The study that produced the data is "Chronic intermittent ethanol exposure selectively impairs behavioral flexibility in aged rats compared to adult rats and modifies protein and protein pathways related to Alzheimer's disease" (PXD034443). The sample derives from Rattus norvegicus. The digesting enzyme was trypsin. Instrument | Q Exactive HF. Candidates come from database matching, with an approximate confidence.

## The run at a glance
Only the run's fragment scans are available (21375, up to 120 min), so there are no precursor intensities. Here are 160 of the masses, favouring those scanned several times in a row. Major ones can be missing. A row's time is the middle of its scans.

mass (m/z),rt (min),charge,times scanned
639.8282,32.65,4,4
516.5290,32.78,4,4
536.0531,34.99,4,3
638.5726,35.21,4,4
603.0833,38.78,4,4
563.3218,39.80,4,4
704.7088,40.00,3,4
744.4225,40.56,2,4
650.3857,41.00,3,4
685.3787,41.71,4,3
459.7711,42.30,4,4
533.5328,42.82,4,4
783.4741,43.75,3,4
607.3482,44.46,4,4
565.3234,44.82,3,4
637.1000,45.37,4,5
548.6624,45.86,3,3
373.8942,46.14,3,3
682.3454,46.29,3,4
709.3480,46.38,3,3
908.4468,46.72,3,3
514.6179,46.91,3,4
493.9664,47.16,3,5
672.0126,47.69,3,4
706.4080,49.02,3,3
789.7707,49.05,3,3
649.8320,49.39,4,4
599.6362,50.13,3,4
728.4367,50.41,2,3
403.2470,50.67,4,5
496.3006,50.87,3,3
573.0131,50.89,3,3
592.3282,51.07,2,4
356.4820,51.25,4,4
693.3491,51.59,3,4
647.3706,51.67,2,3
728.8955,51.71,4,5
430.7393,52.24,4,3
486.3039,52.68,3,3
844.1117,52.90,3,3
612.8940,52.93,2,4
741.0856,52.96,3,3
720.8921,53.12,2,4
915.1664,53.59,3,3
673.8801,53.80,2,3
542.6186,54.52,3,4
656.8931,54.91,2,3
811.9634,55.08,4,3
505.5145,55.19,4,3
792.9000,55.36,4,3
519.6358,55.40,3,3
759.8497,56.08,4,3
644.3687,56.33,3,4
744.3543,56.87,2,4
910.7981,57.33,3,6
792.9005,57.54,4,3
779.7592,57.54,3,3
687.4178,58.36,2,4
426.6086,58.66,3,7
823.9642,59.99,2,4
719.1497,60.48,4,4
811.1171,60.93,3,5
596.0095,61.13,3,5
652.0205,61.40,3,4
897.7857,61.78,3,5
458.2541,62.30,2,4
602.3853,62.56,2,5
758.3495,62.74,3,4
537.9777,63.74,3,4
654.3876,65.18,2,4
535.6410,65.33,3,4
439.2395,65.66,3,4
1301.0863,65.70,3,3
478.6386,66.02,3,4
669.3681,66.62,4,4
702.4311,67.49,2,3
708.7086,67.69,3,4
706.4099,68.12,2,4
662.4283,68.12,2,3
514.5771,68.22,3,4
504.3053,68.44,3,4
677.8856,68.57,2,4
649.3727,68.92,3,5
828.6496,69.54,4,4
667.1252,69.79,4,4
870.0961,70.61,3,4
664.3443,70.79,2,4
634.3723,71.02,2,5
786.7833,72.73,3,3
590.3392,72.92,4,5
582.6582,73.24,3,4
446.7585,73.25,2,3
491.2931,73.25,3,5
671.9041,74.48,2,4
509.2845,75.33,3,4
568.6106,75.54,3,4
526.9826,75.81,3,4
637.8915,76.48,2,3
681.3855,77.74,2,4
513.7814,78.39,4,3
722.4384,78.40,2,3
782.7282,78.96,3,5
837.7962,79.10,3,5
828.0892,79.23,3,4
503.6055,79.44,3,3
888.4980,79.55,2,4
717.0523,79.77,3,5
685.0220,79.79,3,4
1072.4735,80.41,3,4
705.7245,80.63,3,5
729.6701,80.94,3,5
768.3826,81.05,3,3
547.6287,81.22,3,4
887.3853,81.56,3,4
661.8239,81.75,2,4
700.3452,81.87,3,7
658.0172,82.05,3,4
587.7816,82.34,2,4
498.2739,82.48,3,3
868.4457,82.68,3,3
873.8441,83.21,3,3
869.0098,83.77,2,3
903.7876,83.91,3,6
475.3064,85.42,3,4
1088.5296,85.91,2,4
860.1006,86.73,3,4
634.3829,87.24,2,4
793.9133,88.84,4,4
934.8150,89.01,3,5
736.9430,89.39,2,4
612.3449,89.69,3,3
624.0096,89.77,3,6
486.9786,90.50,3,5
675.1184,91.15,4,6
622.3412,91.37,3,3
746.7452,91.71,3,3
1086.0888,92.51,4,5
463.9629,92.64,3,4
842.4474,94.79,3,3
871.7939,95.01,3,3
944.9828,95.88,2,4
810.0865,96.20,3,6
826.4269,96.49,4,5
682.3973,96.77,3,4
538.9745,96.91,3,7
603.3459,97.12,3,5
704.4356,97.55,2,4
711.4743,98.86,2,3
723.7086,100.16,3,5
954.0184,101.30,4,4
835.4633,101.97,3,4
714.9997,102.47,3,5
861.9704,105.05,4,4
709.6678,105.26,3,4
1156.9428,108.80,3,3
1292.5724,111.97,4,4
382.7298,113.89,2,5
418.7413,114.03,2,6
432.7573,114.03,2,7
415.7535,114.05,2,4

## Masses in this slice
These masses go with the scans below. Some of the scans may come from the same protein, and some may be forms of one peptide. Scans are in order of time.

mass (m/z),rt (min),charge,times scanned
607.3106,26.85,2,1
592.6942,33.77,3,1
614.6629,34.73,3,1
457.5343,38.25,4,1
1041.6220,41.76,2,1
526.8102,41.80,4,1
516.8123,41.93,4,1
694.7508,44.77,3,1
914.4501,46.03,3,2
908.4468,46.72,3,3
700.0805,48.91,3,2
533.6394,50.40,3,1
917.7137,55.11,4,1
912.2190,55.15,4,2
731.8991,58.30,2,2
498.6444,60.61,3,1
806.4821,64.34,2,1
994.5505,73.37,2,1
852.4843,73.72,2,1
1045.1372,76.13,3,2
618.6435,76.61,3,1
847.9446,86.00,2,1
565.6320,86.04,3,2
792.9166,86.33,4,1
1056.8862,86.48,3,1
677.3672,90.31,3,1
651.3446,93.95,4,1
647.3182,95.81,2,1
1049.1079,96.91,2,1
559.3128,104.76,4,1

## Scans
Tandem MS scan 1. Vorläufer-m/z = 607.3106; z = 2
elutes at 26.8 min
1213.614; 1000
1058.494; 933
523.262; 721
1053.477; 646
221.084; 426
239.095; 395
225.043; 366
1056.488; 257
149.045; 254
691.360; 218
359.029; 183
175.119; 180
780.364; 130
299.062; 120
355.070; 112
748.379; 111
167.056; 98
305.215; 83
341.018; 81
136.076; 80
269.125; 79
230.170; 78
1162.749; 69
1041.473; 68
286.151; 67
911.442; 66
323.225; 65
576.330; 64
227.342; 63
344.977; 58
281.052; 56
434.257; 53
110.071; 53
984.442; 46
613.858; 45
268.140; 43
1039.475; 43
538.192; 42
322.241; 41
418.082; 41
Assignment: (+304.21)-EAADGYQR [very high, 99%]
Protein: Stress-induced-phosphoprotein 1 (Stip1, O35814)
What each peak is: y1 (175.119); y4 (523.262); y7 (780.364); b1 (434.257); b3 (576.330); b4 (691.360); b5 (748.379); b6 (911.442); y2-NH3 (286.151); precursor (1213.614); imm. Y (136.076); whole tag (305.215)

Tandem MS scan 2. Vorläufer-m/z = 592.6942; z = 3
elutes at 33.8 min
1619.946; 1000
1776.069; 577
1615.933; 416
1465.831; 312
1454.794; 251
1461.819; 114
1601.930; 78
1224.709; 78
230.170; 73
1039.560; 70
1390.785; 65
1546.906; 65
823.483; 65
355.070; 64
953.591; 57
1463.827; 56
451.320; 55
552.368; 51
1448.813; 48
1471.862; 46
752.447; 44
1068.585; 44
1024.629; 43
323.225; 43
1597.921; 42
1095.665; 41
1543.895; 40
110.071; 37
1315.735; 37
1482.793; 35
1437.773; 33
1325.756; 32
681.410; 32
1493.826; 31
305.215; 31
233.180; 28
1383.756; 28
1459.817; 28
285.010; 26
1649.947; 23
Assignment: (+304.21)-K(+304.21)SEAAETK(+304.21) [high, 90%]
Protein: MAP7 domain-containing protein 1 (Map7d1, A0A8I5ZM56)
What each peak is: y1 (451.320); y2 (552.368); y3 (681.410); y4 (752.447); y5 (823.483); y7 (1039.560); b3 (953.591); b4 (1024.629); b5 (1095.665); b6 (1224.709); b7 (1325.756); precursor (1776.069); whole tag (305.215)

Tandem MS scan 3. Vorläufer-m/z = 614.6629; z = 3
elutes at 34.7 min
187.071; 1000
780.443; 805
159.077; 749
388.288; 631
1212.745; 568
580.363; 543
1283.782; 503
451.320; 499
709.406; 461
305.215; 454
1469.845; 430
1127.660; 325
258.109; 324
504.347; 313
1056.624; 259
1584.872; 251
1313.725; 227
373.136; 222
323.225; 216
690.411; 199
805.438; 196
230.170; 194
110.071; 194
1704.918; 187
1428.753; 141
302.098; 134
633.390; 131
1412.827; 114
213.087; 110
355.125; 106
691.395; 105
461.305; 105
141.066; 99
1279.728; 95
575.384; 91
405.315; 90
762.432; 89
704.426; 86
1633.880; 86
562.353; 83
Assignment: DAADGEAK(+304.21)AEEK(+304.21) [very high, 99%]
Protein: Brain acid soluble protein 1 (Basp1, Q05175)
What each peak is: y1 (451.320); y2 (580.363); y3 (709.406); y4 (780.443); y5 (1212.745); y6 (1283.782); y7 (1412.827); y8 (1469.845); y9 (1584.872); b2 (187.071); b3 (258.109); b4 (373.136); y2-H2O (562.353); y3-H2O (691.395); y4-H2O (762.432); y6-H2O^2+ (633.390); b4-H2O (355.125); a2 (159.077); internal-DGE (302.098); internal-AK(+304.21) (504.347); internal-AK(+304.21)A (575.384); internal-GEAK(+304.21) (690.411); internal-EAK(+304.21)A (704.426); whole tag (305.215)

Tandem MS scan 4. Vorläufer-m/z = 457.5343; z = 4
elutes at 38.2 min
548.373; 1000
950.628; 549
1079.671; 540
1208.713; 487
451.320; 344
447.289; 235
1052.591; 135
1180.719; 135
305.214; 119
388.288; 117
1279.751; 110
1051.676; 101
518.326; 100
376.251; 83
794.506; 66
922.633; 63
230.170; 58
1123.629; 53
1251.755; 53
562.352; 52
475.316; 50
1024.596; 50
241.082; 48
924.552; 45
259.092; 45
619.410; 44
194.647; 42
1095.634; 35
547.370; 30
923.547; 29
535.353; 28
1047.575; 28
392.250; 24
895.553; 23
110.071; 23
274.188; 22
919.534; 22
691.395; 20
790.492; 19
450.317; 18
Assignment: (+304.21)-AAAK(+304.21)EEAPK(+304.21) [very high, 99%]
Protein: Brain acid soluble protein 1 (Basp1, Q05175)
What each peak is: y1 (451.320); y2 (548.373); y3 (619.410); b1 (376.251); b2 (447.289); b3 (518.326); b4 (950.628); b5 (1079.671); b6 (1208.713); b7 (1279.751); a4 (922.633); a5 (1051.676); a6 (1180.719); a7 (1251.755); internal-EE-H2O (241.082); internal-EE (259.092); internal-K(+304.21)E (562.352); internal-K(+304.21)EE (691.395); whole tag (305.214)

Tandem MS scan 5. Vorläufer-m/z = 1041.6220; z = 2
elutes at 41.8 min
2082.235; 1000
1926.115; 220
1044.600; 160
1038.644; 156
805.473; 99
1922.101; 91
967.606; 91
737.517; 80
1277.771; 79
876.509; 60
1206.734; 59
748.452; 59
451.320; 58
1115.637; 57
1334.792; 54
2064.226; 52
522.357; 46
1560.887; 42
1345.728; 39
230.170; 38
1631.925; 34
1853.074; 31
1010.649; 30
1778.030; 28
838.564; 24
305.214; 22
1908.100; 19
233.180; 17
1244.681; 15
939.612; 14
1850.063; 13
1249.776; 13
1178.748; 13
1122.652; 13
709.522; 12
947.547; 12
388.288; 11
Assignment: (+304.21)-K(+304.21)TEAPAAGPEAK(+304.21) [very high, 99%]
Protein: Brain acid soluble protein 1 (Basp1, Q05175)
What each peak is: y1 (451.320); y2 (522.357); y4 (748.452); y5 (805.473); y6 (876.509); y7 (947.547); y8 (1044.600); y9 (1115.637); y10 (1244.681); y11 (1345.728); b1 (737.517); b2 (838.564); b3 (967.606); b4 (1038.644); b6 (1206.734); b7 (1277.771); b8 (1334.792); b10 (1560.887); b11 (1631.925); a1 (709.522); a3 (939.612); a4 (1010.649); a7 (1249.776); precursor (2082.235); whole tag (305.214)

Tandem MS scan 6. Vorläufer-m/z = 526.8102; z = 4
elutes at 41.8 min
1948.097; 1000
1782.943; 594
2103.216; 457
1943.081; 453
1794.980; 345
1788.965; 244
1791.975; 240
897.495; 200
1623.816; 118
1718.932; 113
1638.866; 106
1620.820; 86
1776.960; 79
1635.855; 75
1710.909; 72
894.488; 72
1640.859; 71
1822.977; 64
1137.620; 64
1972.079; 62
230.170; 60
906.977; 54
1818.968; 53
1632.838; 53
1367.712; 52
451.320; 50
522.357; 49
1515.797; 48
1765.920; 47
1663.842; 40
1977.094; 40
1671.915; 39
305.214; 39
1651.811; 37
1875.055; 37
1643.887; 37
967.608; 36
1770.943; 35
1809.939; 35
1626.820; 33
Assignment: (+304.21)-K(+304.21)TEAPAAGPEAK(+304.21) + a sodium ion in place of a proton (+21.982 Da) (site open) [low, 40%] or other [low, 60%]
Protein: Brain acid soluble protein 1 (Basp1, Q05175), if the peptide is right
What each peak is: y1 (451.320); y2 (522.357); y9 (1137.620); y11 (1367.712); b3 (967.608); whole tag (305.214)

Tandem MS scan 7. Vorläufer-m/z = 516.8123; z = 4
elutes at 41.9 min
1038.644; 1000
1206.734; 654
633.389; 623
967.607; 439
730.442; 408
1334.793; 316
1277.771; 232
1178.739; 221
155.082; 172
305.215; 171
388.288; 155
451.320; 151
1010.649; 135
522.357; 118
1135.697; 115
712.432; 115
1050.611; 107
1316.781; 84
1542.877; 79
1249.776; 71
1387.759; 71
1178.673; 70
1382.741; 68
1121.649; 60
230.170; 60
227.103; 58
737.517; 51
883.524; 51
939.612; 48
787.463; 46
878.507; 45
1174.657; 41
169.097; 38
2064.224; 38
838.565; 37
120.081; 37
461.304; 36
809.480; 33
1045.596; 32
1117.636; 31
Against scan 5, the neutral mass is about 18.01 Da lighter. Shared peaks include scan 5's b2, b3, b4, b6, b7, b8, y1 and y2. Shifted by that mass: scan 5's b10 to 1542.877, y4 to 730.442, y5 to 787.463.
Assignment: (+304.21)-K(+304.21)TEAPAAGPE(-18.01)AK(+304.21) [high, 90%]
Protein: Brain acid soluble protein 1 (Basp1, Q05175)
What each peak is: y1 (451.320); y2 (522.357); y3 (633.389); y4 (730.442); y5 (787.463); b1 (737.517); b2 (838.565); b3 (967.607); b4 (1038.644); b5 (1135.697); b6 (1206.734); b7 (1277.771); b8 (1334.793); b10 (1542.877); y4-H2O (712.432); b8-H2O (1316.781); a3 (939.612); a4 (1010.649); a6 (1178.739); a7 (1249.776); precursor (2064.224); internal-GP (155.082); internal-AP (169.097); whole tag (305.215)

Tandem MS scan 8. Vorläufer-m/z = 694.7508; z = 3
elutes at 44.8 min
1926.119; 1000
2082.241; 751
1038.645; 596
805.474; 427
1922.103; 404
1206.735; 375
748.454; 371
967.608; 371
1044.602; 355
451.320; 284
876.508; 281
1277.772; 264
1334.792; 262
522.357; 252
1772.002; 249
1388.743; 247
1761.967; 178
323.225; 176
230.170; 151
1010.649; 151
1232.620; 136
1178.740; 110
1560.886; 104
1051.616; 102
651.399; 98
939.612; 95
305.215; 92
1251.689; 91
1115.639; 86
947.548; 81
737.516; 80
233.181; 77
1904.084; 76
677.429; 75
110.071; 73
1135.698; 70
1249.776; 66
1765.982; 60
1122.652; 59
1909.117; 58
The same neutral mass as scan 5, in a different charge state, but 3 min later. Recurring here: scan 5's y1, y2, y4, y5, y6, y7, y8 and y9.
Assignment: (+304.21)-K(+304.21)TEAPAAGPEAK(+304.21) [very high, 99%]
Protein: Brain acid soluble protein 1 (Basp1, Q05175)
What each peak is: y1 (451.320); y2 (522.357); y3 (651.399); y4 (748.454); y5 (805.474); y6 (876.508); y7 (947.548); y8 (1044.602); y9 (1115.639); b1 (737.516); b3 (967.608); b4 (1038.645); b5 (1135.698); b6 (1206.735); b7 (1277.772); b8 (1334.792); b10 (1560.886); a3 (939.612); a4 (1010.649); a6 (1178.740); a7 (1249.776); precursor (2082.241); whole tag (305.215)

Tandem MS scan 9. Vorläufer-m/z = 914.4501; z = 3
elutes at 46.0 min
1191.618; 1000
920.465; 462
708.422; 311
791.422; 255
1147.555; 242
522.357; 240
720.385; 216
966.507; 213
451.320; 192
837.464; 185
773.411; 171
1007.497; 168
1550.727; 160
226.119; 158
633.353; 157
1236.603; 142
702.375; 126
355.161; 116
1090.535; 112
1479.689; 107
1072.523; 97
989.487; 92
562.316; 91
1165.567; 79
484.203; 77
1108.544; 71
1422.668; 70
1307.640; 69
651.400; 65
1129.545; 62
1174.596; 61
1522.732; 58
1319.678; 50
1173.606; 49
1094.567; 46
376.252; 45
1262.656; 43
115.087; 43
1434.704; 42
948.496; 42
Assignment: (+304.21)-AGEASAESTGAADGAPQEEGEAK(+304.21) [very high, 99%]
Protein: Brain acid soluble protein 1 (Basp1, Q05175)
What each peak is: y1 (451.320); y2 (522.357); y3 (651.400); y4 (708.422); y5 (837.464); y6 (966.507); y7 (1094.567); y8 (1191.618); y9 (1262.656); y10 (1319.678); y11 (1434.704); b1 (376.252); b3 (562.316); b4 (633.353); b5 (720.385); b6 (791.422); b7 (920.465); b8 (1007.497); b9 (1108.544); b10 (1165.567); b11 (1236.603); b12 (1307.640); b13 (1422.668); b14 (1479.689); b15 (1550.727); y6-H2O (948.496); y8-H2O (1173.606); y8-NH3 (1174.596); b5-H2O (702.375); b6-H2O (773.411); b8-H2O (989.487); b10-H2O (1147.555); a15 (1522.732); internal-PQ (226.119); internal-PQE (355.161); internal-PQEE (484.203)

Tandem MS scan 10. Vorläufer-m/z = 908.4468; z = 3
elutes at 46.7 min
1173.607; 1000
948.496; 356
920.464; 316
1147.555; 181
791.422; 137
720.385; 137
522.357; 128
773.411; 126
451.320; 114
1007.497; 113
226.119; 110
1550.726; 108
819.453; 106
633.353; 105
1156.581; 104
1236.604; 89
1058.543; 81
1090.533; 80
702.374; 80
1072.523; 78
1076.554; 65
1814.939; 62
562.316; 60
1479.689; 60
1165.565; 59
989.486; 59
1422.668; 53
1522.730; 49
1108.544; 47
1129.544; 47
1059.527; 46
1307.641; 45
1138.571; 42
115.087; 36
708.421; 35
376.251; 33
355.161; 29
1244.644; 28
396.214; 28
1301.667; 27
Relative to scan 9, this peptide measures about 18.01 Da lighter. The peaks in common include that scan's b11, b12, b13, b14, b15, y1, y2 and y4. Moved by the same mass: scan 9's y5 to 819.453, y6 to 948.496, y7 to 1076.554, y8 to 1173.607, y9 to 1244.644.
Assignment: (+304.21)-AGEASAESTGAADGAPQEE(-18.01)GEAK(+304.21) [moderate, 70%] or (+304.21)-AGEASAESTGAADGAPQE(-18.01)EGEAK(+304.21) [very low, 15%] or other [very low, 15%]
Positional isomers that this scan does not fully resolve.
Protein: Brain acid soluble protein 1 (Basp1, Q05175)
What each peak is (top candidate): y1 (451.320); y2 (522.357); y4 (708.421); y5 (819.453); y6 (948.496); y7 (1076.554); y8 (1173.607); y9 (1244.644); y10 (1301.667); b1 (376.251); b3 (562.316); b4 (633.353); b5 (720.385); b6 (791.422); b7 (920.464); b8 (1007.497); b9 (1108.544); b10 (1165.565); b11 (1236.604); b12 (1307.641); b13 (1422.668); b14 (1479.689); b15 (1550.726); y7-H2O (1058.543); y7-NH3 (1059.527); y8-NH3 (1156.581); b5-H2O (702.374); b6-H2O (773.411); b8-H2O (989.486); b9-H2O (1090.533); b10-H2O (1147.555); a15 (1522.730); internal-PQ (226.119); internal-PQE (355.161)

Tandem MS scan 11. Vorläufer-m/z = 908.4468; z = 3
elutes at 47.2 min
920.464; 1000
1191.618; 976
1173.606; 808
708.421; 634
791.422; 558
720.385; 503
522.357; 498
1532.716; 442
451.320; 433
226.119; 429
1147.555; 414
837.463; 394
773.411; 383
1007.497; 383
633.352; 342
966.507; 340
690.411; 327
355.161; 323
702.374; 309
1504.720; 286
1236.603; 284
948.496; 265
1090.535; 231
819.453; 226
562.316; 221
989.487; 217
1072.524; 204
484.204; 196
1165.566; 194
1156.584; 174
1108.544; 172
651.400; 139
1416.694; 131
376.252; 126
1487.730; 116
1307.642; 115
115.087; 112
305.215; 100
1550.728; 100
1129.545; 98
Against scan 9, this peptide measures about 18.01 Da lighter. Recurring here: that scan's b12, y1, y2, y3, y4, y5, y6 and y8. Moved by the same mass: scan 9's b15 to 1532.716, y11 to 1416.694.
Assignment: (+304.21)-AGEASAESTGAAD(-18.01)GAPQEEGEAK(+304.21) [low, 60%] or (+304.21)-AGEASAESTGAADGAPQE(-18.01)EGEAK(+304.21) [very low, 20%] or other [very low, 20%]
Positional isomers that this scan does not fully resolve.
Protein: Brain acid soluble protein 1 (Basp1, Q05175), if the peptide is right
What each peak is (top candidate): y1 (451.320); y2 (522.357); y3 (651.400); y4 (708.421); y5 (837.463); y6 (966.507); y8 (1191.618); y11 (1416.694); y12 (1487.730); b1 (376.252); b3 (562.316); b4 (633.352); b5 (720.385); b6 (791.422); b7 (920.464); b8 (1007.497); b9 (1108.544); b10 (1165.566); b11 (1236.603); b12 (1307.642); b15 (1532.716); y4-H2O (690.411); y5-H2O (819.453); y6-H2O (948.496); y8-H2O (1173.606); b5-H2O (702.374); b6-H2O (773.411); b8-H2O (989.487); b9-H2O (1090.535); b10-H2O (1147.555); a15 (1504.720); internal-PQ (226.119); internal-PQE (355.161); internal-PQEE (484.204); whole tag (305.215)

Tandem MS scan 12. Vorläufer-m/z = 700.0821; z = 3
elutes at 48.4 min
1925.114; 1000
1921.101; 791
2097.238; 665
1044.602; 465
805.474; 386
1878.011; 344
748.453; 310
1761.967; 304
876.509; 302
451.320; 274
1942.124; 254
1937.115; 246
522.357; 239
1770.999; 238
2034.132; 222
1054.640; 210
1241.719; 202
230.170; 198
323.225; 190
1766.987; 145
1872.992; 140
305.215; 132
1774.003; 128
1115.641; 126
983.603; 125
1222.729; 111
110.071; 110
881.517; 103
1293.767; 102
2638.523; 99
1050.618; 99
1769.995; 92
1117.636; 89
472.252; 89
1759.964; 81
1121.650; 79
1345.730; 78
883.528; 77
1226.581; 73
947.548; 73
Assignment: none found

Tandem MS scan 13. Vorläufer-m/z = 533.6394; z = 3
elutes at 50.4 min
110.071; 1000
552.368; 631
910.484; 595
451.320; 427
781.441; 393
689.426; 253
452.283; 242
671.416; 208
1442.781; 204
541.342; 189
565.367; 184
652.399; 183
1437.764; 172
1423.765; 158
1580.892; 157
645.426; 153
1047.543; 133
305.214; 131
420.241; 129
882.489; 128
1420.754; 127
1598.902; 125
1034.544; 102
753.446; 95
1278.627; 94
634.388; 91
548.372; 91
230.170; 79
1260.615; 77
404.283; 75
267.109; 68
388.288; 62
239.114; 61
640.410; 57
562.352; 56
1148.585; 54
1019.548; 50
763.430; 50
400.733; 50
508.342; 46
Assignment: (+304.21)-FLSEEHTK(+304.21) [very high, 99%]
Protein: Solute carrier family 7, member 14 (Slc7a14, D3ZSU3)
What each peak is: y1 (451.320); y2 (552.368); y3 (689.426); y6 (1034.544); b1 (452.283); b2 (565.367); b3 (652.399); b4 (781.441); b5 (910.484); b6 (1047.543); b7 (1148.585); y3-H2O (671.416); y4-H2O^2+ (400.733); b3-H2O (634.388); b4-H2O (763.430); a4 (753.446); a5 (882.489); a6 (1019.548); precursor (1598.902); internal-HT (239.114); internal-EH (267.109); imm. H (110.071); whole tag (305.214)

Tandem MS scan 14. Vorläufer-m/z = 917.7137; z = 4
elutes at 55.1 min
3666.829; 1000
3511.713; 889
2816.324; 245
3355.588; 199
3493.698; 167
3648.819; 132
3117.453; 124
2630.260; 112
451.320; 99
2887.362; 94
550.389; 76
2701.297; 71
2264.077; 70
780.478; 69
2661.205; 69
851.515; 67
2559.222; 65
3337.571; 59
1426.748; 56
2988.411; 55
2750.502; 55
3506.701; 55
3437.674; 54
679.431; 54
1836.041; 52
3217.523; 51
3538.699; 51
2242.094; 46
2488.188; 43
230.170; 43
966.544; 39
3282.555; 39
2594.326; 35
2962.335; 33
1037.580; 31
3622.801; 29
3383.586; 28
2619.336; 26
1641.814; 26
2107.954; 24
Assignment: (+304.21)-AEGAGTEEEGTQK(+304.21)ESEPQAAADATEVK(+304.21) with a sodium ion in place of a proton (+21.982 Da) (unlocalised) [low, 40%] or other [low, 60%]
Protein: Brain acid soluble protein 1 (Basp1, Q05175), if the peptide is right
What each peak is: y1 (451.320); y2 (550.389); y3 (679.431); y4 (780.478); y5 (851.515); y6 (966.544); y7 (1037.580); y19 (2619.336); b16 (2264.077); b26 (3217.523)

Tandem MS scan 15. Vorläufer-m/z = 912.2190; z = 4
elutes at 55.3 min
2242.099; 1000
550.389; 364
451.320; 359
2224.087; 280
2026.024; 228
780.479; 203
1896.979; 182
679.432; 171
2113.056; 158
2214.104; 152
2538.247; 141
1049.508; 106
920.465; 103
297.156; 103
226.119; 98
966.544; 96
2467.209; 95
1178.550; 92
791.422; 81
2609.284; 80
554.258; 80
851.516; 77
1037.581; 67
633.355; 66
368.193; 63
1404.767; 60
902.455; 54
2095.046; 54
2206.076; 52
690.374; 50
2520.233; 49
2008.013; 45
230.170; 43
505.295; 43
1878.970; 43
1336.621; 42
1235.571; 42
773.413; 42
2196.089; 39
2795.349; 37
Assignment: (+304.21)-AEGAGTEEEGTQK(+304.21)ESEPQAAADATEVK(+304.21) [very high, 99%]
Protein: Brain acid soluble protein 1 (Basp1, Q05175)
What each peak is: y1 (451.320); y2 (550.389); y3 (679.432); y4 (780.479); y5 (851.516); y6 (966.544); y7 (1037.581); y11 (1404.767); b2 (505.295); b4 (633.355); b5 (690.374); b6 (791.422); b7 (920.465); b8 (1049.508); b9 (1178.550); b10 (1235.571); b11 (1336.621); b13 (1896.979); b14 (2026.024); b15 (2113.056); b16 (2242.099); b18 (2467.209); b19 (2538.247); b20 (2609.284); b22 (2795.349); b6-H2O (773.413); b7-H2O (902.455); b13-H2O (1878.970); b14-H2O (2008.013); b15-H2O (2095.046); b16-H2O (2224.087); b19-H2O (2520.233); a16 (2214.104); internal-PQ (226.119); internal-PQA (297.156); internal-PQAA (368.193); internal-PQAAAD (554.258)

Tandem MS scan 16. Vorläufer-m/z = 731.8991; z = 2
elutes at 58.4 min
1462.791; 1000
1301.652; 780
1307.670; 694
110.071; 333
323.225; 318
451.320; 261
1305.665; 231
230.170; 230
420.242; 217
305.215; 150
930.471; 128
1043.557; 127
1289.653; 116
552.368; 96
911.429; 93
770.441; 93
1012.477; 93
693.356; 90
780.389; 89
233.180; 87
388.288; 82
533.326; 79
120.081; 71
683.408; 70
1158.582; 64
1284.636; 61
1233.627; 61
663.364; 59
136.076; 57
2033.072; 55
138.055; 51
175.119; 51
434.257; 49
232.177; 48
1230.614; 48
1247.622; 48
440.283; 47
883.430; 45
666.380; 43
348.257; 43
Assignment: (+304.21)-DIC(+57.02)SMTK(+304.21) [very high, 99%]
Protein: GRAM domain containing 1B (Gramd1b, A0ABK0LIC7)
What each peak is: y1 (451.320); y2 (552.368); y3 (683.408); y4 (770.441); y5 (930.471); y6 (1043.557); b1 (420.242); b2 (533.326); b3 (693.356); b4 (780.389); b5 (911.429); b6 (1012.477); y3-NH3 (666.380); a5 (883.430); precursor (1462.791); whole tag (305.215)

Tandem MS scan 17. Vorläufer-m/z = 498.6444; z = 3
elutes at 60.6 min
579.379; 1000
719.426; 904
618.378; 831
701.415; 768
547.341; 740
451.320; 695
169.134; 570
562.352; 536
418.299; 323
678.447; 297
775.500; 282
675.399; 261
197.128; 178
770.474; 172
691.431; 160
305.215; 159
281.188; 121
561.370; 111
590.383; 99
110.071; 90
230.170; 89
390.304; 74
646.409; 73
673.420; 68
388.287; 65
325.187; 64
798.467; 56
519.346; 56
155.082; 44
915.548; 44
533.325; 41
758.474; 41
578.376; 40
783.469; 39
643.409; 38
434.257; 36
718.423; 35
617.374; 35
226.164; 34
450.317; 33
Assignment: (+304.21)-LEATPVQK(+304.21) [very high, 99%]
Protein: MAP7 domain-containing protein 1 (Map7d1, A0A8I5ZM56)
What each peak is: y1 (451.320); y1^2+ (226.164); y2 (579.379); y3 (678.447); y4 (775.500); b1 (418.299); b2 (547.341); b3 (618.378); b4 (719.426); b6 (915.548); y2-H2O (561.370); y2-NH3 (562.352); y4-NH3 (758.474); b4-H2O (701.415); b5-H2O (798.467); a1 (390.304); a2 (519.346); a3 (590.383); a4 (691.431); internal-PV-CO (169.134); internal-PV (197.128); internal-PVQ (325.187); whole tag (305.215)

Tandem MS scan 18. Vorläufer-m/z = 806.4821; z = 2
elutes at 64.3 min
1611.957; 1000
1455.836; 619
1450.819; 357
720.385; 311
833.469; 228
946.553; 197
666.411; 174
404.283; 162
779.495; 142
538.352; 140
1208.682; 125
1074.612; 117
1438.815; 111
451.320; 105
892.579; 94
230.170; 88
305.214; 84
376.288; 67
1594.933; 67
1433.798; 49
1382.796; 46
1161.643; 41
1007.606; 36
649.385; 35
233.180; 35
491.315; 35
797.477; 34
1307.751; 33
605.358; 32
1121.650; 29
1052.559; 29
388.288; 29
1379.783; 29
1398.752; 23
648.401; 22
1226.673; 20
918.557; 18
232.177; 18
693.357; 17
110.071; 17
Assignment: (+304.21)-VSNDIIQSK(+304.21) [very high, 99%]
Protein: Neural cell adhesion molecule 2 (Ncam2, A0ABK0LEM6)
What each peak is: y1 (451.320); y2 (538.352); y3 (666.411); y4 (779.495); y5 (892.579); y6 (1007.606); y7 (1121.650); y8 (1208.682); b1 (404.283); b2 (491.315); b3 (605.358); b4 (720.385); b5 (833.469); b6 (946.553); b7 (1074.612); b8 (1161.643); y3-H2O (648.401); y3-NH3 (649.385); a1 (376.288); a6 (918.557); precursor-H2O^2+ (797.477); precursor (1611.957); whole tag (305.214)

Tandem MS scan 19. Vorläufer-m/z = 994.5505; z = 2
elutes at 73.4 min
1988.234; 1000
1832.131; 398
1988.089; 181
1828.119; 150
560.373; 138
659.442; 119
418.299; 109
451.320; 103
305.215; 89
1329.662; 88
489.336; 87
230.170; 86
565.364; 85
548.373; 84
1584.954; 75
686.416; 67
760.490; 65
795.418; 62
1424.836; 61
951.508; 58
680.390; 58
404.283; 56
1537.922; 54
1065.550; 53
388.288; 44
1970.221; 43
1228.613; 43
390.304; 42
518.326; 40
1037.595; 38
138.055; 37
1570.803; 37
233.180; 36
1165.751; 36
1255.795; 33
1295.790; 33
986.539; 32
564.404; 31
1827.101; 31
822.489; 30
Assignment: (+304.21)-LAAVTYNGVDN(+0.98)NK(+304.21) [very high, 98%]
Protein: Septin-7 (Septin7, Q9WVC0)
What each peak is: y1 (451.320); y2 (565.364); y3 (680.390); y4 (795.418); y6 (951.508); y7 (1065.550); y8 (1228.613); y9 (1329.662); y12 (1570.803); b1 (418.299); b2 (489.336); b3 (560.373); b4 (659.442); b5 (760.490); b7 (1037.595); a1 (390.304); precursor (1988.089); whole tag (305.215)

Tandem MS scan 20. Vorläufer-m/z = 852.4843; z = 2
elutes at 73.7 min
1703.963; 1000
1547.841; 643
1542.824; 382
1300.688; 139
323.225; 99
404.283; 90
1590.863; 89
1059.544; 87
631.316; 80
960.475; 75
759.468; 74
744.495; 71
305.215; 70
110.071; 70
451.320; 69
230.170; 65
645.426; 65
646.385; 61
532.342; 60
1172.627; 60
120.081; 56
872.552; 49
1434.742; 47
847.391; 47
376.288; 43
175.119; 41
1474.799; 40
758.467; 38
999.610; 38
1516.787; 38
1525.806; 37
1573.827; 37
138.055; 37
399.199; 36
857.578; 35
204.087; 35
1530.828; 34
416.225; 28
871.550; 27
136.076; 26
Assignment: (+304.21)-VQIVLSEGSAPSGR [very high, 99%]
Protein: RCG20613, isoform CRA_a (Susd6, A6JDK2)
What each peak is: y1 (175.119); y4 (416.225); y7 (631.316); y9 (847.391); y10 (960.475); y11 (1059.544); y12 (1172.627); y13 (1300.688); b1 (404.283); b2 (532.342); b3 (645.426); b4 (744.495); b5 (857.578); y4-NH3 (399.199); a1 (376.288); precursor (1703.963); whole tag (305.215)

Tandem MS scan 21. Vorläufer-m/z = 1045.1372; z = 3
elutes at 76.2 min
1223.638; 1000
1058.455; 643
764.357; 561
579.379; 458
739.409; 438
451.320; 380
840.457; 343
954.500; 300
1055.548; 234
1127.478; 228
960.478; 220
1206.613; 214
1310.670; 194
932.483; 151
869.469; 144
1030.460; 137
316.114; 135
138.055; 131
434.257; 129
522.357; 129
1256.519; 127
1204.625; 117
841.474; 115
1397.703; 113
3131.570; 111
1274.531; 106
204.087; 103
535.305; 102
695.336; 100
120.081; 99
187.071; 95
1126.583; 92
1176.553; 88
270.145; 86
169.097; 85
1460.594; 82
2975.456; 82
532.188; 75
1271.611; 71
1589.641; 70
Assignment: (+304.21)-ETC(+57.02)S(+79.97)PVSEGEEFSSPATNTC(+57.02)GAK(+304.21) [very high, 99%]
Protein: Solute carrier family 7, member 14 (Slc7a14, D3ZSU3)
What each peak is: y1 (451.320); y2 (522.357); y3 (579.379); y4 (739.409); y5 (840.457); y6 (954.500); y7 (1055.548); y8 (1126.583); y9 (1223.638); y10 (1310.670); y11 (1397.703); b1 (434.257); b2 (535.305); b3 (695.336); b6 (1058.455); b8 (1274.531); b10 (1460.594); b11 (1589.641); y9-NH3 (1206.613); b4-H3PO4 (764.357); b6-H3PO4 (960.478); b7-H2O (1127.478); b8-H3PO4 (1176.553); b8-H2O (1256.519); a6 (1030.460); internal-PA (169.097); internal-EG (187.071); internal-PAT (270.145); internal-EGE (316.114); imm. F (120.081)

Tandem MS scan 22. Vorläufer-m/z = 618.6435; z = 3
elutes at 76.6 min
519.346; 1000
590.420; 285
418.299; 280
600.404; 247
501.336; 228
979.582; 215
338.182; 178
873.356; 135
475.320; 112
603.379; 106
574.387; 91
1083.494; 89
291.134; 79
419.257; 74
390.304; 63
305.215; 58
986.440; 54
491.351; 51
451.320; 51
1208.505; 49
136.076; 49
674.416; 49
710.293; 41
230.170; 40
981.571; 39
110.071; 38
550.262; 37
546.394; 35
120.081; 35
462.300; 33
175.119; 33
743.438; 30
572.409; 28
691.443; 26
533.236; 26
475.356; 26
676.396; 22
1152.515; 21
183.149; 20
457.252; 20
Assignment: (+304.21)-NALAN(-17.03)PLYC(+57.02)PDYR [high, 90%]
Protein: Cytochrome b-c1 complex subunit 2, mitochondrial (Uqcrc2, P32551)
What each peak is: y1 (175.119); y2 (338.182); y4 (550.262); y5 (710.293); y6 (873.356); y7 (986.440); y8 (1083.494); b1 (419.257); b3 (603.379); b4 (674.416); b7 (981.571); y4-NH3 (533.236); a2 (462.300); imm. Y (136.076); whole tag (305.215)

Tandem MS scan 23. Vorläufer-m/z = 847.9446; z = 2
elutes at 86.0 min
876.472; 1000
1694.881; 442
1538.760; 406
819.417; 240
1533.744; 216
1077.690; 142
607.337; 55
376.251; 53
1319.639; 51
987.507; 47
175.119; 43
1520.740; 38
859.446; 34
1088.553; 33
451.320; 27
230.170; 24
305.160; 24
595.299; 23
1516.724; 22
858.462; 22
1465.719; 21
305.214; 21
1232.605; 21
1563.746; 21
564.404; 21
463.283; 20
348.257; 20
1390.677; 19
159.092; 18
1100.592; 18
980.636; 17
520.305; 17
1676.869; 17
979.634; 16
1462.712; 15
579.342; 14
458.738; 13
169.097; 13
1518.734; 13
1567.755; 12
Assignment: (+304.21)-ASGSPDPAISWFR [very high, 99%]
Protein: Neural cell adhesion molecule 2 (Ncam2, A0ABK0LEM6)
What each peak is: y1 (175.119); y4 (595.299); y7 (876.472); y9 (1088.553); y11 (1232.605); y12 (1319.639); b1 (376.251); b2 (463.283); b3 (520.305); b4 (607.337); b6 (819.417); b8 (987.507); b9 (1100.592); y2-NH3 (305.160); y7-H2O (858.462); y7-NH3 (859.446); a1 (348.257); a4 (579.342); precursor (1694.881); internal-PA (169.097); imm. W (159.092); whole tag (305.214)

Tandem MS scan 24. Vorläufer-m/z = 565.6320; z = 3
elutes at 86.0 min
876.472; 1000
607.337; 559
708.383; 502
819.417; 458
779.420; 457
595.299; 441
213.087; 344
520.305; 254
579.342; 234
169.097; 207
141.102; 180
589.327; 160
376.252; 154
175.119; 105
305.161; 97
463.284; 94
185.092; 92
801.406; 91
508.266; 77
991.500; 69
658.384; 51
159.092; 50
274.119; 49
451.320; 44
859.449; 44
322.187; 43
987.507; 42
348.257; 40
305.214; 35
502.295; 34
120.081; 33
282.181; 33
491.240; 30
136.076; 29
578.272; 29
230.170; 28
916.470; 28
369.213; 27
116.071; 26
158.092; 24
Same neutral mass as scan 23, in a different charge state and at about the same time. Recurring here: that scan's b2, b3, b4, b6, b8, y1, y4 and y7.
Assignment: (+304.21)-ASGSPDPAISWFR [very high, 99%]
Protein: Neural cell adhesion molecule 2 (Ncam2, A0ABK0LEM6)
What each peak is: y1 (175.119); y2 (322.187); y3 (508.266); y4 (595.299); y5 (708.383); y6 (779.420); y7 (876.472); y8 (991.500); b1 (376.252); b2 (463.284); b3 (520.305); b4 (607.337); b6 (819.417); b7 (916.470); b8 (987.507); y1-NH3 (158.092); y2-NH3 (305.161); y3-NH3 (491.240); y4-NH3 (578.272); y7-NH3 (859.449); b3-H2O (502.295); b4-H2O (589.327); b6-H2O (801.406); a1 (348.257); a4 (579.342); internal-PA-CO (141.102); internal-PA (169.097); internal-SP (185.092); internal-PD (213.087); internal-SW (274.119); internal-PAI (282.181); internal-PAIS (369.213); imm. F (120.081); imm. W (159.092); whole tag (305.214)

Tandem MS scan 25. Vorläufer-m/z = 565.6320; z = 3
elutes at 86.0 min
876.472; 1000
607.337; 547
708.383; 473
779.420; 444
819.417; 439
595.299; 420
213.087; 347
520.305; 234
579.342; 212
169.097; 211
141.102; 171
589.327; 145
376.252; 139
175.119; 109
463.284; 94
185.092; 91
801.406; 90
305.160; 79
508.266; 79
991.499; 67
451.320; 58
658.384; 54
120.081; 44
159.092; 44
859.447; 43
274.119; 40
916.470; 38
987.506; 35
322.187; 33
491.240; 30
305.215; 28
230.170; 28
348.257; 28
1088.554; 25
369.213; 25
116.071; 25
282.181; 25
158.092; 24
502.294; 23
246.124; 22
The same precursor as scan 24 and at about the same time. Recurring here: that scan's y1, y2, y3, y4, y5, y6, y7 and y8.
Assignment: (+304.21)-ASGSPDPAISWFR [very high, 99%]
Protein: Neural cell adhesion molecule 2 (Ncam2, A0ABK0LEM6)
What each peak is: y1 (175.119); y2 (322.187); y3 (508.266); y4 (595.299); y5 (708.383); y6 (779.420); y7 (876.472); y8 (991.499); y9 (1088.554); b1 (376.252); b2 (463.284); b3 (520.305); b4 (607.337); b6 (819.417); b7 (916.470); b8 (987.506); y1-NH3 (158.092); y2-NH3 (305.160); y3-NH3 (491.240); y3-NH3^2+ (246.124); y7-NH3 (859.447); b3-H2O (502.294); b4-H2O (589.327); b6-H2O (801.406); a1 (348.257); a4 (579.342); internal-PA-CO (141.102); internal-PA (169.097); internal-SP (185.092); internal-PD (213.087); internal-SW (274.119); internal-PAI (282.181); internal-PAIS (369.213); imm. F (120.081); imm. W (159.092); whole tag (305.215)

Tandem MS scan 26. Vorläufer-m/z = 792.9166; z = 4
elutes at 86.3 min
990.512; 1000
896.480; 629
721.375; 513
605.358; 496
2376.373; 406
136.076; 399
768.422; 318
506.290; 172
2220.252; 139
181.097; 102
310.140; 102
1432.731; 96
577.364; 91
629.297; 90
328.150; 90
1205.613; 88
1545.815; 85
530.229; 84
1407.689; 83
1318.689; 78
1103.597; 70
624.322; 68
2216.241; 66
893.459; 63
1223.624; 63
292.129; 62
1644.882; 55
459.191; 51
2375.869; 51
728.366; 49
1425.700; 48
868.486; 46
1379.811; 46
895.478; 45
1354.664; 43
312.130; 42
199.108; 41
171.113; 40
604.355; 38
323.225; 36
Assignment: (+304.21)-SNVYQPTEMAVVLNGGTIPTAPPSHAGR [very high, 99%]
Protein: Gprc5b protein (Gprc5b, B2RZ13)
What each peak is: y6 (624.322); y7 (721.375); y9 (893.459); y10 (990.512); y11 (1103.597); y14 (1318.689); y15 (1432.731); y16 (1545.815); y17 (1644.882); b2 (506.290); b3 (605.358); b4 (768.422); b5 (896.480); b8 (1223.624); b9 (1354.664); b10 (1425.700); b8-H2O (1205.613); b10-H2O (1407.689); a3 (577.364); a5 (868.486); internal-AV (171.113); internal-PT-H2O (181.097); internal-PT (199.108); internal-YQ (292.129); internal-PTE-H2O (310.140); internal-PTE (328.150); internal-PTEM (459.191); internal-PTEMA (530.229); internal-PTEMAV (629.297); imm. Y (136.076)

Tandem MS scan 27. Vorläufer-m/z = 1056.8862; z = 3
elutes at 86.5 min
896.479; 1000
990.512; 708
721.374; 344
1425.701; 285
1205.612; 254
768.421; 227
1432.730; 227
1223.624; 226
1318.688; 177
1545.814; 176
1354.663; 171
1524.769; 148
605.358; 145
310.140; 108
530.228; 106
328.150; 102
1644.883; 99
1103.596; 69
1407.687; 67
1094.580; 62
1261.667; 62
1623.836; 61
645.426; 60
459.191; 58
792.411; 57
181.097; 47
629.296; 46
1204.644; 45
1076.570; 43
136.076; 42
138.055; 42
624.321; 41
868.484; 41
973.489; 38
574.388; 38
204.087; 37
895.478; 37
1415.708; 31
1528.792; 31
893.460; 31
Same neutral mass as scan 26, at another charge and at about the same time. The peaks in common include that scan's y7, y9, y10, y11, y14, y15, y16 and y17.
Assignment: (+304.21)-SNVYQPTEMAVVLNGGTIPTAPPSHAGR [very high, 99%]
Protein: Gprc5b protein (Gprc5b, B2RZ13)
What each peak is: y6 (624.321); y7 (721.374); y8 (792.411); y9 (893.460); y10 (990.512); y11 (1103.596); y12 (1204.644); y13 (1261.667); y14 (1318.688); y15 (1432.730); y16 (1545.814); y17 (1644.883); b3 (605.358); b4 (768.421); b5 (896.479); b7 (1094.580); b8 (1223.624); b9 (1354.663); b10 (1425.701); b11 (1524.769); b12 (1623.836); y10-NH3 (973.489); y15-NH3 (1415.708); y16-NH3 (1528.792); b7-H2O (1076.570); b8-H2O (1205.612); b10-H2O (1407.687); a5 (868.484); internal-PTE-H2O (310.140); internal-PTE (328.150); internal-PTEM (459.191); internal-PTEMA (530.228); internal-PTEMAV (629.296); imm. Y (136.076)

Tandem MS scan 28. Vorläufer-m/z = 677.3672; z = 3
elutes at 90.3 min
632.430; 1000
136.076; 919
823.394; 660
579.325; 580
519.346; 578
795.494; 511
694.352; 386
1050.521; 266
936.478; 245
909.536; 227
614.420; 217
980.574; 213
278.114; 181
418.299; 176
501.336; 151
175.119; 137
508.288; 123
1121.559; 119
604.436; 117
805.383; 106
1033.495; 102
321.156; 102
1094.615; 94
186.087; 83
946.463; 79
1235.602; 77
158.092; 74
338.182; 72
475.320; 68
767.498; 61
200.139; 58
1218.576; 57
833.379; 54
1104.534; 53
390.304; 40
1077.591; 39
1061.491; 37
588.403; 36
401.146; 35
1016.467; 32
Assignment: (+304.21)-LTIYNANIEDAGIYR [very high, 99%]
Protein: Neural cell adhesion molecule 2 (Ncam2, A0ABK0LEM6)
What each peak is: y1 (175.119); y2 (338.182); y4 (508.288); y5 (579.325); y6 (694.352); y7 (823.394); y8 (936.478); y9 (1050.521); y10 (1121.559); y11 (1235.602); b1 (418.299); b2 (519.346); b3 (632.430); b4 (795.494); b5 (909.536); b6 (980.574); b7 (1094.615); y1-NH3 (158.092); y2-NH3 (321.156); y7-H2O (805.383); y9-NH3 (1033.495); y10-NH3 (1104.534); y11-NH3 (1218.576); b2-H2O (501.336); b3-H2O (614.420); b7-NH3 (1077.591); a1 (390.304); a3 (604.436); a4 (767.498); internal-NA (186.087); internal-YN (278.114); imm. Y (136.076)

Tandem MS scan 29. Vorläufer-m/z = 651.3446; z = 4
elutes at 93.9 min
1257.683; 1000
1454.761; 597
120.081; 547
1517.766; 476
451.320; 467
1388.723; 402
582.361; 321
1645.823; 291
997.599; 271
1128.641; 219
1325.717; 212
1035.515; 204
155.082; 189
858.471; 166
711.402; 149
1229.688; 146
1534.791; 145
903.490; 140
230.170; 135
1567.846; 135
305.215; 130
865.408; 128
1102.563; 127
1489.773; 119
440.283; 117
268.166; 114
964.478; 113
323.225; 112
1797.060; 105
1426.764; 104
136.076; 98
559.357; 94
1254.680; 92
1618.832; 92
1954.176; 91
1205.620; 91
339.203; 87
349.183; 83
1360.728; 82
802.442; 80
Assignment: (+304.21)-K(+304.21)MEMEMEQVFEMK(+304.21) [very high, 99%]
Protein: Septin-7 (Septin7, Q9WVC0)
What each peak is: y1 (451.320); y2 (582.361); y3 (711.402); y4 (858.471); b3 (997.599); b4 (1128.641); b5 (1257.683); b6 (1388.723); b7 (1517.766); b8 (1645.823); a5 (1229.688); a6 (1360.728); a7 (1489.773); imm. F (120.081); whole tag (305.215)

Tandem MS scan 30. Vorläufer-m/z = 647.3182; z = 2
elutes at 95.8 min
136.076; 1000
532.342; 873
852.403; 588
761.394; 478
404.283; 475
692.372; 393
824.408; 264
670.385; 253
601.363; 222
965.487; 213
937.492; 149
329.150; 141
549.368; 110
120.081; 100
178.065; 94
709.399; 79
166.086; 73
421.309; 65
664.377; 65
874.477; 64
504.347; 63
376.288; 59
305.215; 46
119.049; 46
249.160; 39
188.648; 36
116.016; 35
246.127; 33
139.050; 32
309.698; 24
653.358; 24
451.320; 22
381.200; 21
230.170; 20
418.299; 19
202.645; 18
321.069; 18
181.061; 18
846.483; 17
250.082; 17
Assignment: (+304.21)-VQC(+57.02)C(+57.02)LYF [very high, 98%]
Protein: Septin-7 (Septin7, Q9WVC0)
What each peak is: y1 (166.086); y2 (329.150); b1 (404.283); b2 (532.342); b3 (692.372); b4 (852.403); b5 (965.487); a1 (376.288); a2 (504.347); a3 (664.377); a4 (824.408); a5 (937.492); internal-C(+57.02)C(+57.02) (321.069); imm. F (120.081); imm. Y (136.076); whole tag (305.215)

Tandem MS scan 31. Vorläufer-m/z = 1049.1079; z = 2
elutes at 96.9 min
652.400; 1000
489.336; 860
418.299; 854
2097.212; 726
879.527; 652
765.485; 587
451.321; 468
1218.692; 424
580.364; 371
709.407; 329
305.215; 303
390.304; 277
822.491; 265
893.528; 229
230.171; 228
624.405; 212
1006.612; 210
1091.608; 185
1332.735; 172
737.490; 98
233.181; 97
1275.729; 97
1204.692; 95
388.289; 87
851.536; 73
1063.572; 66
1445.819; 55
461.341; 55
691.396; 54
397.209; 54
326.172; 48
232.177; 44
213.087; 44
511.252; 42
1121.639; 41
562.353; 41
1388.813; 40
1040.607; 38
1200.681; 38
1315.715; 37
Assignment: (+304.21)-LAYINPDLALEEK(+304.21) [very high, 99%]
Protein: Stress-induced-phosphoprotein 1 (Stip1, O35814)
What each peak is: y1 (451.321); y2 (580.364); y3 (709.407); y4 (822.491); y5 (893.528); y6 (1006.612); y7 (1121.639); y8 (1218.692); y9 (1332.735); y10 (1445.819); b1 (418.299); b2 (489.336); b3 (652.400); b4 (765.485); b5 (879.527); b7 (1091.608); b8 (1204.692); b9 (1275.729); b10 (1388.813); y2-H2O (562.353); y3-H2O (691.396); y8-H2O (1200.681); y9-NH3 (1315.715); a1 (390.304); a2 (461.341); a3 (624.405); a4 (737.490); a5 (851.536); precursor (2097.212); internal-PD (213.087); internal-PDL (326.172); internal-PDLA (397.209); whole tag (305.215)

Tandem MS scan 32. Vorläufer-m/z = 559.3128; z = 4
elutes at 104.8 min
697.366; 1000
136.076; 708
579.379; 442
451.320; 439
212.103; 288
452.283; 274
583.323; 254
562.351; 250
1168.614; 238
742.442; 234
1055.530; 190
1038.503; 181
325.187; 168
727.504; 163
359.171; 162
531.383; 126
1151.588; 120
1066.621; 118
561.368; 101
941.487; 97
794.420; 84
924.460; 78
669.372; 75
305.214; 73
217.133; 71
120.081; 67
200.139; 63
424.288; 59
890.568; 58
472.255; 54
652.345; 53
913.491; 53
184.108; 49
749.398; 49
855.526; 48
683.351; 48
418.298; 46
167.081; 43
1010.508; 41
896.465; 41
Assignment: (+304.21)-FMNPFNLPNLYQK(+304.21) [very high, 99%]
Protein: Stress-induced-phosphoprotein 1 (Stip1, O35814)
What each peak is: y1 (451.320); y2 (579.379); y3 (742.442); y4 (855.526); y6 (1066.621); b1 (452.283); b2 (583.323); b3 (697.366); b4 (794.420); b5 (941.487); b6 (1055.530); b7 (1168.614); y2-H2O (561.368); y2-NH3 (562.351); b5-NH3 (924.460); b6-NH3 (1038.503); b7-NH3 (1151.588); a1 (424.288); a3 (669.372); a5 (913.491); internal-NP-CO (184.108); internal-NP (212.103); internal-NLP (325.187); internal-NPF (359.171); internal-PFNL (472.255); internal-PFNLPN (683.351); imm. F (120.081); imm. Y (136.076); whole tag (305.214)

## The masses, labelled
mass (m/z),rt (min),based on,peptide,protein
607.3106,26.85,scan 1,(+304.21)-EAADGYQR,Stip1
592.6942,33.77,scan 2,(+304.21)-K(+304.21)SEAAETK(+304.21),Map7d1
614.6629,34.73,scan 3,DAADGEAK(+304.21)AEEK(+304.21),Basp1
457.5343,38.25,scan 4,(+304.21)-AAAK(+304.21)EEAPK(+304.21),Basp1
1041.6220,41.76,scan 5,(+304.21)-K(+304.21)TEAPAAGPEAK(+304.21),Basp1
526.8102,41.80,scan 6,(+304.21)-K(+304.21)TEAPAAGPEAK(+304.21) with a sodium ion in place of a proton (+21.982 Da) (unlocalised) (only a guess),"Basp1, if the peptide is right"
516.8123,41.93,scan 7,(+304.21)-K(+304.21)TEAPAAGPE(-18.01)AK(+304.21),Basp1
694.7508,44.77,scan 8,(+304.21)-K(+304.21)TEAPAAGPEAK(+304.21),Basp1
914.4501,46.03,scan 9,(+304.21)-AGEASAESTGAADGAPQEEGEAK(+304.21),Basp1
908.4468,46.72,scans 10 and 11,(+304.21)-AGEASAESTGAADGAPQEE(-18.01)GEAK(+304.21) (site uncertain),Basp1
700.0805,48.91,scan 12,unknown,-
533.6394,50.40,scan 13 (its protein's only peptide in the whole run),(+304.21)-FLSEEHTK(+304.21),Slc7a14 (rests on one peptide)
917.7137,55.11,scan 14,"(+304.21)-AEGAGTEEEGTQK(+304.21)ESEPQAAADATEVK(+304.21) plus a sodium ion in place of a proton (+21.982 Da), site not determined (only a guess)","Basp1, if the peptide is right"
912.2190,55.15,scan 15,(+304.21)-AEGAGTEEEGTQK(+304.21)ESEPQAAADATEVK(+304.21),Basp1
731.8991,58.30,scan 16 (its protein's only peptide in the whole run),(+304.21)-DIC(+57.02)SMTK(+304.21),Gramd1b (rests on one peptide)
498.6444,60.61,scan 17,(+304.21)-LEATPVQK(+304.21),Map7d1
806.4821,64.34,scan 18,(+304.21)-VSNDIIQSK(+304.21),Ncam2
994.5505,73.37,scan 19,(+304.21)-LAAVTYNGVDN(+0.98)NK(+304.21),Septin7
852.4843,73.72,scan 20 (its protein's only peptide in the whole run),(+304.21)-VQIVLSEGSAPSGR,Susd6 (rests on one peptide)
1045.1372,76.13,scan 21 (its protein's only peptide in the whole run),(+304.21)-ETC(+57.02)S(+79.97)PVSEGEEFSSPATNTC(+57.02)GAK(+304.21),Slc7a14 (rests on one peptide)
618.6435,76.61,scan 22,(+304.21)-NALAN(-17.03)PLYC(+57.02)PDYR,Uqcrc2
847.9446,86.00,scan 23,(+304.21)-ASGSPDPAISWFR,Ncam2
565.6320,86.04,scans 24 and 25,(+304.21)-ASGSPDPAISWFR,Ncam2
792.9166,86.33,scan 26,(+304.21)-SNVYQPTEMAVVLNGGTIPTAPPSHAGR,Gprc5b
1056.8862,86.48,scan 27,(+304.21)-SNVYQPTEMAVVLNGGTIPTAPPSHAGR,Gprc5b
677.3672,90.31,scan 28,(+304.21)-LTIYNANIEDAGIYR,Ncam2
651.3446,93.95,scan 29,(+304.21)-K(+304.21)MEMEMEQVFEMK(+304.21),Septin7
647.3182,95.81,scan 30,(+304.21)-VQC(+57.02)C(+57.02)LYF,Septin7
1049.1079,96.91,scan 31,(+304.21)-LAYINPDLALEEK(+304.21),Stip1
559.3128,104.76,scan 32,(+304.21)-FMNPFNLPNLYQK(+304.21),Stip1

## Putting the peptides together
- Scans 1, 31 and 32: 3 peptides of Stress-induced-phosphoprotein 1 (Stip1, O35814). These scans cover residues 124-136, 352-364 and 463-470 of its 543 residues.
- Scans 2 and 17: 2 peptides of MAP7 domain-containing protein 1 (Map7d1, A0A8I5ZM56). These scans cover residues 409-416 and 730-737 of its 849 residues.
- Scans 3, 4, 5, 7, 8, 9, 10 and 15: 5 peptides of Brain acid soluble protein 1 (Basp1, Q05175). These scans cover residues 26-52, 61-72, 77-85 and 123-157 of its 220 residues. Scans 6, 11 and 14 may belong here too.
- Scans 13 and 21: 2 peptides of Solute carrier family 7, member 14 (Slc7a14, D3ZSU3). These scans cover residues 443-450 and 462-484 of its 771 residues.
- Scans 18, 23, 24, 25 and 28: 3 peptides of Neural cell adhesion molecule 2 (Ncam2, A0ABK0LEM6). These scans cover residues 78-92, 234-246 and 823-831 of its 837 residues.
- Scans 19, 29 and 30: 3 peptides of Septin-7 (Septin7, Q9WVC0). These scans cover residues 157-163, 313-325 and 351-363 of its 436 residues.